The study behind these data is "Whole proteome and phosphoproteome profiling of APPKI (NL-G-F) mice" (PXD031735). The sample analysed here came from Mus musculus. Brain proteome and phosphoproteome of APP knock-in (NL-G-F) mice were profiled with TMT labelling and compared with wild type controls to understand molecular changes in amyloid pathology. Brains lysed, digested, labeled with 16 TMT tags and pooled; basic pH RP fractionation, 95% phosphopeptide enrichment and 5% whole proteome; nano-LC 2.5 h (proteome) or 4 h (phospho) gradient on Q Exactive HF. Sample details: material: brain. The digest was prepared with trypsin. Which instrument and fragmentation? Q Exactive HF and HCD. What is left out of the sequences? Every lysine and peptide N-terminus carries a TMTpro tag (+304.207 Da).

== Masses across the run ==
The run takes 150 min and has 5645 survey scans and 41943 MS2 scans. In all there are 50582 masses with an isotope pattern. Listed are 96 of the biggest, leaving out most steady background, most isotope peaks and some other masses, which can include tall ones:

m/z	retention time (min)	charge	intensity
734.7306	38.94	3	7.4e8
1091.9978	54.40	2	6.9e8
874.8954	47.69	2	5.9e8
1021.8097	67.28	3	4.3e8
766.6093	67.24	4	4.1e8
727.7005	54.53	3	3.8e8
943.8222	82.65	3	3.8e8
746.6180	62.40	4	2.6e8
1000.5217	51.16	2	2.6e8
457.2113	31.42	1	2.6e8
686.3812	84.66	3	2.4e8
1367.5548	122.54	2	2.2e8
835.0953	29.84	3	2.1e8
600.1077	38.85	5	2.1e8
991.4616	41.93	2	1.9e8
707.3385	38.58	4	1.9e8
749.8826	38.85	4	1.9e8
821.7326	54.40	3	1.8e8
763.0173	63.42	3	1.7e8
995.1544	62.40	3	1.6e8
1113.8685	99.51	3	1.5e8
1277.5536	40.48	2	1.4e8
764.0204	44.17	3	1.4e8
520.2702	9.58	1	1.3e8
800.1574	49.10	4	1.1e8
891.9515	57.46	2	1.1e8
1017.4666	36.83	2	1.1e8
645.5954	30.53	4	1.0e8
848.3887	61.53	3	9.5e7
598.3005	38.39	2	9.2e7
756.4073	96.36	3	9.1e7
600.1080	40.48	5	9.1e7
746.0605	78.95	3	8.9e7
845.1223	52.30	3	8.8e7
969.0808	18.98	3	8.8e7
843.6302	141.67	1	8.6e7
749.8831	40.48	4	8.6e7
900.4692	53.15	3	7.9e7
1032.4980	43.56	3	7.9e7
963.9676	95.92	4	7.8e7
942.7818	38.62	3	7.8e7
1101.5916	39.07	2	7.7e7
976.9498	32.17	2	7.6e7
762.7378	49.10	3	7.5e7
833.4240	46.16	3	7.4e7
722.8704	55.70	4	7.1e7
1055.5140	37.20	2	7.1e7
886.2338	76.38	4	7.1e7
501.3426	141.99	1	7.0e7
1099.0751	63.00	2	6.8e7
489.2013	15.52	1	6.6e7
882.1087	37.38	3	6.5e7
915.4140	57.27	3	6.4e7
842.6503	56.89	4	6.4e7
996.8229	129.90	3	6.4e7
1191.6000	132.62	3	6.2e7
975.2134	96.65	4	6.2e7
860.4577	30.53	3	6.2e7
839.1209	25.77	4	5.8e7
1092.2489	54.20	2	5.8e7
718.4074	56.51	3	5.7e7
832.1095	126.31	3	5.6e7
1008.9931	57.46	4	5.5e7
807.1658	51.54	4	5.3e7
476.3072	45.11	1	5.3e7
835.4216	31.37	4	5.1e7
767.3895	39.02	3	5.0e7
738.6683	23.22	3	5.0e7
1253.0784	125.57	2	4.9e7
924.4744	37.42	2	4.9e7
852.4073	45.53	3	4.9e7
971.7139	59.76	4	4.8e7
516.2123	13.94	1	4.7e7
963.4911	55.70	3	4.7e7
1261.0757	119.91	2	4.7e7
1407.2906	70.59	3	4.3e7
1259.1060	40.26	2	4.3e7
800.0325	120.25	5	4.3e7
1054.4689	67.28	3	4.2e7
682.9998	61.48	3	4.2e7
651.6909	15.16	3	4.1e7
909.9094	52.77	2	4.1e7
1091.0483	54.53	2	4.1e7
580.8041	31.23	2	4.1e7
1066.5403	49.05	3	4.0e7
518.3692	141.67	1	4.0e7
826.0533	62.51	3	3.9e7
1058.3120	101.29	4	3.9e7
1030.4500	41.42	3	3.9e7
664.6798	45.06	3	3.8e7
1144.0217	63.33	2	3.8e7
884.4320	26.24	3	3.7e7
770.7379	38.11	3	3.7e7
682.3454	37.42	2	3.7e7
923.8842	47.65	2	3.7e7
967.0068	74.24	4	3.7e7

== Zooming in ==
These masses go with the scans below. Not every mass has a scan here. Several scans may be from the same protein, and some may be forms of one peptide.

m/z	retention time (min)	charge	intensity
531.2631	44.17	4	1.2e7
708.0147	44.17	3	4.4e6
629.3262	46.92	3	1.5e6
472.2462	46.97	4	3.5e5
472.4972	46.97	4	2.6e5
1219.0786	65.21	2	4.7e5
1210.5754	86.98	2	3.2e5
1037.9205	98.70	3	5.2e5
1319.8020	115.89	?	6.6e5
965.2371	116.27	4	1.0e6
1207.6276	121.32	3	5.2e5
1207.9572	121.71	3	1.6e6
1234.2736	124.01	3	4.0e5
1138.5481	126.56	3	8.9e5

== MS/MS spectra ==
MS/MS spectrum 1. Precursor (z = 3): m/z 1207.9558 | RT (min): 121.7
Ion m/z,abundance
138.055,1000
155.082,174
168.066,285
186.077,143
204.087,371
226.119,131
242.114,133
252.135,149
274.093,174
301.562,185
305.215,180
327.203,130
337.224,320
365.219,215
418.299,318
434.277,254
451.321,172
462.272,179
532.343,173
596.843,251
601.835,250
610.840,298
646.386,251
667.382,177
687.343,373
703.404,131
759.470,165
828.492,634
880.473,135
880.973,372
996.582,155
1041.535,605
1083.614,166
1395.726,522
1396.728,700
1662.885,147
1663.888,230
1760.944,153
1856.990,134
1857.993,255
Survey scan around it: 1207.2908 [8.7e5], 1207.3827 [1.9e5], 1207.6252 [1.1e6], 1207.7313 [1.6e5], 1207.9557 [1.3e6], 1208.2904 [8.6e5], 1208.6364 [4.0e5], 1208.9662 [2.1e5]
Call: LNNLS(+79.97)PASHLASSSPPPGLPSGLPSGLPSGSPSR isolated at M+2, 0.90
Source protein: SRC kinase signaling inhibitor 1 (Srcin1, Q9QWI6)
Assigned peaks: 155.082 int. PG, 242.114 int. PSG, 252.135 y5^2, 305.215 cleaved tag, 365.219 int. PPGL, 418.299 b1, 462.272 int. PPPGL, 532.343 b2, 610.840 b9-H3PO4^2, 646.386 b3, 667.382 b10-H3PO4^2, 687.343 y7, 759.470 b4, 828.492 b5-H3PO4, 880.473 y19^2, 880.973 y19^2 iso1, 996.582 b7-H3PO4, 1041.535 y11, 1083.614 b8-H3PO4, 1395.726 y15, 1396.728 y15 iso1, 1662.885 y18, 1663.888 y18 iso1, 1856.990 y20, 1857.993 y20 iso1

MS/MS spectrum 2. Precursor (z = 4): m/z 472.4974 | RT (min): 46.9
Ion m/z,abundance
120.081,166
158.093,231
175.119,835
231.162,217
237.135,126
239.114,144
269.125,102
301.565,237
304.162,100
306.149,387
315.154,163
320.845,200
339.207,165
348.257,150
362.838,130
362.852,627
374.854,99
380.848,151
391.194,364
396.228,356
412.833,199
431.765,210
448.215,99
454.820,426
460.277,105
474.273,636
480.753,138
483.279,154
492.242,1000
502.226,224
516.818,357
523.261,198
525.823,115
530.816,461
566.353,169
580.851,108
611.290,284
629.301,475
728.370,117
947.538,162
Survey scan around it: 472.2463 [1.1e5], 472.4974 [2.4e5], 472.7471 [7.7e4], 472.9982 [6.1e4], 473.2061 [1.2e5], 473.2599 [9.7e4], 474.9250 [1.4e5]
Call: RFS(+79.97)NVGLVHTSER isolated at M+1, 0.99
Source protein: SRC kinase signaling inhibitor 1 (Srcin1, Q9QWI6)
Assigned peaks: 120.081 Imm-F, 158.093 y1-NH3, 175.119 y1, 231.162 b1^2, 237.135 int. VH, 239.114 int. HT, 304.162 y2, 306.149 y5-H2O^2, 315.154 y5^2, 339.207 b3-H3PO4^2, 391.194 y3, 396.228 b4-H3PO4^2, 474.273 b6-H3PO4^2, 492.242 y4, 523.261 b6^2, 530.816 b7-H3PO4^2, 611.290 y5-H2O, 629.301 y5, 728.370 y6, 947.538 b6-H3PO4

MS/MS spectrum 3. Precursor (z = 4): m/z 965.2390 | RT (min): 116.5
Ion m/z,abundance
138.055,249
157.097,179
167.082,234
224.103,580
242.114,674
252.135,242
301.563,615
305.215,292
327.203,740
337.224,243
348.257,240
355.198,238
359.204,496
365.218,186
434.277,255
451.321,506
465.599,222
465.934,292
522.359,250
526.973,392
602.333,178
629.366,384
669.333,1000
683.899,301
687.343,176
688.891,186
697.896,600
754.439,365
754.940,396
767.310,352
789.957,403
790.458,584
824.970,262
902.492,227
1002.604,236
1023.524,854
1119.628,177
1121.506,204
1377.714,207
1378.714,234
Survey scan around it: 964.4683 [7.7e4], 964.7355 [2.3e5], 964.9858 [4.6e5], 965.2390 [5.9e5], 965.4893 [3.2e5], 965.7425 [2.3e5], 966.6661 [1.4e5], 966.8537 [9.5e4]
Call: RLNNLSPASHLASSS(+79.97)PPPGLPSGLPSGLPSGS(+79.97)PSR isolated at M+2, 0.60 / RLNNLSPASHLASS(+79.97)SPPPGLPSGLPSGLPSGS(+79.97)PSR isolated at M+2, 0.15 / RLNNLSPASHLAS(+79.97)SSPPPGLPSGLPSGLPSGS(+79.97)PSR isolated at M+2, 0.05 / another sequence or form, 0.20
The peaks do not settle the modification site.
Source protein: SRC kinase signaling inhibitor 1 (Srcin1, Q9QWI6), if the peptide is right
Assigned peaks, assuming the first: 224.103 int. PSG-H2O, 242.114 int. PSG, 252.135 int. PPG, 305.215 cleaved tag, 355.198 int. GLPS, 359.204 y3, 365.218 int. PPGL, 465.599 b10^3, 465.934 b10^3 iso1, 526.973 b12^3, 629.366 b9^2, 669.333 y7-H3PO4, 688.891 b10-H2O^2, 697.896 b10^2, 754.439 b11^2, 754.940 b11^2 iso1, 767.310 y7, 789.957 b12^2, 790.458 b12^2 iso1, 1002.604 b6, 1023.524 y11-H3PO4, 1121.506 y11, 1377.714 y15-H3PO4, 1378.714 y15-H3PO4 iso1

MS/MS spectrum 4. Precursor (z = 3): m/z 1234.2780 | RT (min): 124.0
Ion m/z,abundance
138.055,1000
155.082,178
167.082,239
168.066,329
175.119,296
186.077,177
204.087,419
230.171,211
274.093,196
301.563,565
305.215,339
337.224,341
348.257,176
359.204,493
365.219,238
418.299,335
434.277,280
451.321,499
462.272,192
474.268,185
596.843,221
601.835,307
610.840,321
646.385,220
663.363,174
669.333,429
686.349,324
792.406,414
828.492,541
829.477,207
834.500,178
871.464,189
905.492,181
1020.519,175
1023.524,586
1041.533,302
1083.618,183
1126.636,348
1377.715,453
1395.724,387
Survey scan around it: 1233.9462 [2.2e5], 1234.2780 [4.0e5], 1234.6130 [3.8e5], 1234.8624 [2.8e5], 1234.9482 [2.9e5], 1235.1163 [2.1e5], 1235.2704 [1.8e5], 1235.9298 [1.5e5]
Call: LNNLSPAS(+79.97)HLASSSPPPGLPSGLPSGLPSGS(+79.97)PSR isolated at M+1, 0.65 / LNNLSPAS(+79.97)HLASSSPPPGLPSGLPSGLPS(+79.97)GSPSR isolated at M+1, 0.10 / LNNLS(+79.97)PASHLASSSPPPGLPSGLPSGLPSGS(+79.97)PSR isolated at M+1, 0.05 / another sequence or form, 0.20
The peaks do not settle the modification site.
Source protein: SRC kinase signaling inhibitor 1 (Srcin1, Q9QWI6), if the peptide is right
Assigned peaks, assuming the first: 175.119 y1, 305.215 cleaved tag, 359.204 y3, 365.219 int. PPGL, 418.299 b1, 462.272 int. PPPGL, 610.840 b9-H3PO4^2, 646.385 b3, 669.333 y7-H3PO4, 828.492 b5-H2O, 829.477 b5-NH3, 871.464 y19-H3PO4^2, 1023.524 y11-H3PO4, 1083.618 b8-H3PO4, 1377.715 y15-H3PO4

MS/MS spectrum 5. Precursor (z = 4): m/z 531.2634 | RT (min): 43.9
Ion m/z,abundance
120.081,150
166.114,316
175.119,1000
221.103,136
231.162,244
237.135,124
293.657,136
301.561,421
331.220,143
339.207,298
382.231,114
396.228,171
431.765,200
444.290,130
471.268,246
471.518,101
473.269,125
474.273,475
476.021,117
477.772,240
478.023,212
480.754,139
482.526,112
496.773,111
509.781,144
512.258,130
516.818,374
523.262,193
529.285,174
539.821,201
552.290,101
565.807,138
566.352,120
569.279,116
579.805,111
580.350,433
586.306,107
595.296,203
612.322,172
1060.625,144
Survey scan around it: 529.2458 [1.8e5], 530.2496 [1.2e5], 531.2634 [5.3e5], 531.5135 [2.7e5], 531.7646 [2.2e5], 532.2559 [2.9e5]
Call: RFS(+79.97)NVGLVHTS(+79.97)ERR, 0.85 / RFS(+79.97)NVGLVHT(+79.97)SERR, 0.10
The peaks do not settle the modification site.
Source protein: SRC kinase signaling inhibitor 1 (Srcin1, Q9QWI6)
Assigned peaks, assuming the first: 120.081 Imm-F, 166.114 y2^2, 175.119 y1, 231.162 b1^2, 237.135 int. VH, 331.220 y2, 339.207 b3-H3PO4^2, 396.228 b4-H3PO4^2, 474.273 b6-H3PO4^2, 523.262 b6^2, 529.285 y4-H3PO4, 579.805 b7^2, 580.350 b8-H3PO4^2, 1060.625 b7-H3PO4

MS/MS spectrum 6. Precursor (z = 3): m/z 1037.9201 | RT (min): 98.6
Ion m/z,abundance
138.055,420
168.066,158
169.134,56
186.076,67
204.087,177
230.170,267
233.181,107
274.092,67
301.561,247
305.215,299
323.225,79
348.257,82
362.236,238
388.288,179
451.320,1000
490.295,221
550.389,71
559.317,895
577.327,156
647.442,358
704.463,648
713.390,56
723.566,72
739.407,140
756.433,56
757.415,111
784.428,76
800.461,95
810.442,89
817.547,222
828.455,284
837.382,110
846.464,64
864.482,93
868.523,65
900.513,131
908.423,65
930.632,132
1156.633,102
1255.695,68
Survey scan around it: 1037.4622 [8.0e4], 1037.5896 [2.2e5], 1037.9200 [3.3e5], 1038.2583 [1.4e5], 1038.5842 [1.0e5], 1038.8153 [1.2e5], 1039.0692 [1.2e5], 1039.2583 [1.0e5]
Call: GQS(+79.97)PTAPGPTKDQGAVLLGPVK isolated at M+1, 0.85 / GQSPT(+79.97)APGPTKDQGAVLLGPVK isolated at M+1, 0.10 / GQSPTAPGPT(+79.97)KDQGAVLLGPVK isolated at M+1, 0.05
The peaks do not settle the modification site.
Source protein: Microtubule-associated protein 6 (Map6, Q7TSJ2)
Assigned peaks, assuming the first: 305.215 cleaved tag, 362.236 b1, 451.320 y1, 490.295 b2, 550.389 y2, 559.317 b3-H3PO4, 647.442 y3, 704.463 y4, 757.415 b5-H3PO4, 817.547 y5, 828.455 b6-H3PO4, 837.382 b5-H2O, 864.482 b12-H3PO4^2, 900.513 int. PGPTKD, 908.423 b6-H2O, 930.632 y6

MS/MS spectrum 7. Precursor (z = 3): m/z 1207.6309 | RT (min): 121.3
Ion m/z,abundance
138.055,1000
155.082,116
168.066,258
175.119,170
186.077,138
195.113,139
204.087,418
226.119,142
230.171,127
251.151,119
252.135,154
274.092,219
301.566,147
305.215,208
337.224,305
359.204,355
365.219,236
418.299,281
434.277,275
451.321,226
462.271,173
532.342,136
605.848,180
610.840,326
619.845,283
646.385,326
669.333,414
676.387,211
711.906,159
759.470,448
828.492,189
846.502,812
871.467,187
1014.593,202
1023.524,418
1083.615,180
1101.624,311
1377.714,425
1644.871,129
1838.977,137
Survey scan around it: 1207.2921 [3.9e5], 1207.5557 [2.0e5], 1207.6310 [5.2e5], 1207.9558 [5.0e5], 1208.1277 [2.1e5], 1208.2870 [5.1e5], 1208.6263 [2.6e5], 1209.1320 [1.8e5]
Call: LNNLSPASHLASSSPPPGLPSGLPSGLPSGS(+79.97)PSR isolated at M+1, 0.75 / LNNLSPASHLASSSPPPGLPSGLPSGLPS(+79.97)GSPSR isolated at M+1, 0.10
The peaks do not settle the modification site.
Source protein: SRC kinase signaling inhibitor 1 (Srcin1, Q9QWI6)
Assigned peaks, assuming the first: 155.082 int. PG, 175.119 y1, 195.113 int. PP, 251.151 int. HL, 252.135 int. PPG, 305.215 cleaved tag, 359.204 y3, 365.219 int. PPGL, 418.299 b1, 462.271 int. PPPGL, 532.342 b2, 610.840 b9-H2O^2, 619.845 b9^2, 646.385 b3, 669.333 y7-H3PO4, 676.387 b10^2, 711.906 b11^2, 759.470 b4, 828.492 b5-H2O, 846.502 b5, 871.467 y19-H3PO4^2, 1014.593 b7, 1023.524 y11-H3PO4, 1083.615 b8-H2O, 1101.624 b8, 1377.714 y15-H3PO4, 1644.871 y18-H3PO4, 1838.977 y20-H3PO4

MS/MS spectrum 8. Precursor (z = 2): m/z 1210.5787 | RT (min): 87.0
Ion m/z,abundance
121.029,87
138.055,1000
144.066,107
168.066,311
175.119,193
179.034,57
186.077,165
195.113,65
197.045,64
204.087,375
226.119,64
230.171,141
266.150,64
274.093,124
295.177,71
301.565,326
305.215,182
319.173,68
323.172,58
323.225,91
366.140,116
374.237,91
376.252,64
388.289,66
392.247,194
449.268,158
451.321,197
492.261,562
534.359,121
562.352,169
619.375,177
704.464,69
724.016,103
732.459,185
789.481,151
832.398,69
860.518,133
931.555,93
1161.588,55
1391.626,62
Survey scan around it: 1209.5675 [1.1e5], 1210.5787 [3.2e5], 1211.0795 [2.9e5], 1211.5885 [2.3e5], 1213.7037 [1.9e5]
Call: SGLGLGAAS(+79.97)ASTSGSGPADSVMR, 0.30 / SGLGLGAASAS(+79.97)TSGSGPADSVMR, 0.20 / SGLGLGAASASTSGS(+79.97)GPADSVMR, 0.20 / SGLGLGAASASTS(+79.97)GSGPADSVMR, 0.15 / another sequence or form, 0.15
The peaks do not settle the modification site.
Source protein: Microtubule-associated protein 6 (Map6, Q7TSJ2)
Assigned peaks, assuming the first: 175.119 y1, 226.119 int. GPA, 305.215 cleaved tag, 392.247 b1, 449.268 b2, 492.261 y4, 534.359 a3, 562.352 b3, 619.375 b4, 704.464 a5, 732.459 b5, 789.481 b6, 832.398 y8, 860.518 b7, 931.555 b8, 1161.588 p-H3PO4^2, 1391.626 y15-H3PO4

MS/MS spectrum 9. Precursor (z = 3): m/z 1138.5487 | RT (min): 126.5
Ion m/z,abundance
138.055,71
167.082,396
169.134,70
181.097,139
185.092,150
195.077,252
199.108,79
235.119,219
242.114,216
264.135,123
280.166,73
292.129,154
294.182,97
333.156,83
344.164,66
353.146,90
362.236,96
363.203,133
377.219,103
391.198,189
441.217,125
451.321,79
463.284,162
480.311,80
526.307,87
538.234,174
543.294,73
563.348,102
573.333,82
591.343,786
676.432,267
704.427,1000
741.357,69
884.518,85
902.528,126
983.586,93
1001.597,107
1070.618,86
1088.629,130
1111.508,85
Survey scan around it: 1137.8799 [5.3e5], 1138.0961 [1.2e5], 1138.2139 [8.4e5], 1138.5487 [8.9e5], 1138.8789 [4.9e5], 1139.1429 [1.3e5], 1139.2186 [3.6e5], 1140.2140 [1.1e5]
Call: GTQLPTVSPS(+79.97)PPVM(+15.99)IPTVPHTEYIEGS(+79.97)P isolated at M+2, 0.75 / GTQLPTVSPSPPVM(+15.99)IPT(+79.97)VPHTEYIEGS(+79.97)P isolated at M+2, 0.05 / another sequence or form, 0.20
The peaks do not settle the modification site.
Source protein: Microtubule-associated protein 6 (Map6, Q7TSJ2), if the peptide is right
Assigned peaks, assuming the first: 181.097 int. PT-H2O, 185.092 y2-H3PO4, 199.108 int. PT, 235.119 int. PH, 242.114 y3-H3PO4, 294.182 int. PPV, 344.164 int. PVM(+15.99), 362.236 b1, 441.217 int. PPVM(+15.99), 463.284 b2, 563.348 a3, 573.333 b3-H2O, 591.343 b3, 676.432 a4, 704.427 b4, 741.357 int. PHTEYI, 884.518 b6-H2O, 902.528 b6, 983.586 b7-H2O, 1001.597 b7, 1070.618 b8-H2O, 1088.629 b8, 1111.508 y10-H3PO4

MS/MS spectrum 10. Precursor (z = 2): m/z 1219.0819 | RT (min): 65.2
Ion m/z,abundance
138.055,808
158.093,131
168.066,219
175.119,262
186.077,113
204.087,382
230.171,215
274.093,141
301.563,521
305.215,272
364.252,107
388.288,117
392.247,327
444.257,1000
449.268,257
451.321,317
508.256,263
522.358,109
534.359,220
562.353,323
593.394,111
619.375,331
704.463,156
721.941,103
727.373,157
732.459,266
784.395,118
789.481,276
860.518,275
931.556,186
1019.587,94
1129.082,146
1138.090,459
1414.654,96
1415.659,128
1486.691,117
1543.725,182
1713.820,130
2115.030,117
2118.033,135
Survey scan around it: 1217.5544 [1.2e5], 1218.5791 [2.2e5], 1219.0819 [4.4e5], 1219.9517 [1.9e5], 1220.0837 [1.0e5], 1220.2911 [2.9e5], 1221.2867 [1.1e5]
Call: SGLGLGAAS(+79.97)ASTSGSGPADSVM(+15.99)R isolated at M+1, 0.30 / SGLGLGAASAS(+79.97)TSGSGPADSVM(+15.99)R isolated at M+1, 0.20 / SGLGLGAASASTSGS(+79.97)GPADSVM(+15.99)R isolated at M+1, 0.15 / SGLGLGAASASTS(+79.97)GSGPADSVM(+15.99)R isolated at M+1, 0.15 / another sequence or form, 0.20
The peaks do not settle the modification site.
Source protein: Microtubule-associated protein 6 (Map6, Q7TSJ2)
Assigned peaks, assuming the first: 158.093 y1-NH3, 175.119 y1, 305.215 cleaved tag, 364.252 a1, 392.247 b1, 444.257 y4-CH4SO, 449.268 b2, 508.256 y4, 534.359 a3, 562.353 b3, 619.375 b4, 704.463 a5, 727.373 y7-CH4SO, 732.459 b5, 784.395 y8-CH4SO, 789.481 b6, 860.518 b7, 931.556 b8

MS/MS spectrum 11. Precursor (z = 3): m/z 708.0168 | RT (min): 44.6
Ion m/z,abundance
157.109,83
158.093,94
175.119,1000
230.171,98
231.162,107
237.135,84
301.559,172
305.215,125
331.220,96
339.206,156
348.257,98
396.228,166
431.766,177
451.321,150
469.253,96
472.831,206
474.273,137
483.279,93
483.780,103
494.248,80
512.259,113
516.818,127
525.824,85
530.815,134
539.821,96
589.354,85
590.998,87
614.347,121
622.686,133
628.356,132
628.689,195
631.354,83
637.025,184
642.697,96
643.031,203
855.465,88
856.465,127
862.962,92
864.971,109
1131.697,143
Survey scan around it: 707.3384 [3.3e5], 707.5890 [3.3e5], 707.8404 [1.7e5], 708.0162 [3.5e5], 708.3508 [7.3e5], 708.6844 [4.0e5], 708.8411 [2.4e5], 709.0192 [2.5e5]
Call: RFS(+79.97)NVGLVHTS(+79.97)ERR, 0.50 / RFS(+79.97)NVGLVHT(+79.97)SERR, 0.30 / RFSNVGLVHT(+79.97)S(+79.97)ERR, 0.20
The peaks do not settle the modification site.
Source protein: SRC kinase signaling inhibitor 1 (Srcin1, Q9QWI6)
Assigned peaks, assuming the first: 157.109 y1-H2O, 158.093 y1-NH3, 175.119 y1, 231.162 b1^2, 305.215 cleaved tag, 331.220 y2, 339.206 b3-H3PO4^2, 396.228 b4-H3PO4^2, 474.273 b6-H3PO4^2, 530.815 b7-H3PO4^2

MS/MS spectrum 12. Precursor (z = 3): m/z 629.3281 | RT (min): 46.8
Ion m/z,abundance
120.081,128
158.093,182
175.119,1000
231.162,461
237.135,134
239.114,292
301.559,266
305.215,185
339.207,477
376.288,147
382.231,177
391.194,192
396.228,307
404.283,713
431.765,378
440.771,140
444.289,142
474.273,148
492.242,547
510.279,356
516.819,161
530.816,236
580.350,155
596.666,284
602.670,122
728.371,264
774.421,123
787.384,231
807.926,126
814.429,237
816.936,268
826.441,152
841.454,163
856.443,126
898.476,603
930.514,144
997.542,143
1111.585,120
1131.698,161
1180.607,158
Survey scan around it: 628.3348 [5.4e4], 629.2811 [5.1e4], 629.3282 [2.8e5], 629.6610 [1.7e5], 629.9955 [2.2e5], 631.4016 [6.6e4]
Call: RFS(+79.97)NVGLVHTSER, 0.99
Source protein: SRC kinase signaling inhibitor 1 (Srcin1, Q9QWI6)
Assigned peaks: 120.081 Imm-F, 158.093 y1-NH3, 175.119 y1, 231.162 b1^2, 237.135 int. VH, 239.114 int. HT, 305.215 cleaved tag, 339.207 b3-H3PO4^2, 391.194 y3, 396.228 b4-H3PO4^2, 474.273 b6-H3PO4^2, 492.242 y4, 530.816 b7-H3PO4^2, 580.350 b8-H3PO4^2, 596.666 p-H3PO4^3, 728.371 y6, 841.454 y7, 898.476 y8, 997.542 y9, 1111.585 y10, 1180.607 y11-H3PO4

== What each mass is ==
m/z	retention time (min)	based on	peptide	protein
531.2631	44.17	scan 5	RFS(+79.97)NVGLVHTS(+79.97)ERR (site uncertain)	Srcin1
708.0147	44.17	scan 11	RFS(+79.97)NVGLVHTS(+79.97)ERR (site uncertain)	Srcin1
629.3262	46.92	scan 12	RFS(+79.97)NVGLVHTSER	Srcin1
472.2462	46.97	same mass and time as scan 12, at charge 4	RFS(+79.97)NVGLVHTSER	Srcin1
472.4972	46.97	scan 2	RFS(+79.97)NVGLVHTSER isolated at M+1	Srcin1
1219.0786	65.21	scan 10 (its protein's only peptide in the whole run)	SGLGLGAAS(+79.97)ASTSGSGPADSVM(+15.99)R isolated at M+1 (site uncertain)	Map6 (rests on one peptide)
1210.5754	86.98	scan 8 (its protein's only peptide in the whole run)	SGLGLGAAS(+79.97)ASTSGSGPADSVMR (site uncertain)	Map6 (rests on one peptide)
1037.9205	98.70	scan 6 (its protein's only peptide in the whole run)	GQS(+79.97)PTAPGPTKDQGAVLLGPVK isolated at M+1 (site uncertain)	Map6 (rests on one peptide)
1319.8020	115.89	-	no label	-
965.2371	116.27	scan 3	RLNNLSPASHLASSS(+79.97)PPPGLPSGLPSGLPSGS(+79.97)PSR isolated at M+2 (uncertain)	Srcin1, if the peptide is right
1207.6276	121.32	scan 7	LNNLSPASHLASSSPPPGLPSGLPSGLPSGS(+79.97)PSR isolated at M+1 (site uncertain)	Srcin1
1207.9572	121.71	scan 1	LNNLS(+79.97)PASHLASSSPPPGLPSGLPSGLPSGSPSR isolated at M+2	Srcin1
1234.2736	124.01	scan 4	LNNLSPAS(+79.97)HLASSSPPPGLPSGLPSGLPSGS(+79.97)PSR isolated at M+1 (uncertain)	Srcin1, if the peptide is right
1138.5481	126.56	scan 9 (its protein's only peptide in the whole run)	GTQLPTVSPS(+79.97)PPVM(+15.99)IPTVPHTEYIEGS(+79.97)P isolated at M+2 (uncertain)	Map6, if the peptide is right (rests on one peptide)

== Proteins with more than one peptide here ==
- Scans 1, 2, 5, 7, 11 and 12: 3 peptides of SRC kinase signaling inhibitor 1 (Srcin1, Q9QWI6). These scans cover residues 77-90 and 362-395 of its 1250 residues. Scans 3 and 4 may belong here too.
- Scans 6, 8 and 10: 2 peptides of Microtubule-associated protein 6 (Map6, Q7TSJ2). These scans cover residues 98-120 and 630-651 of its 906 residues. Scan 9 may belong here too.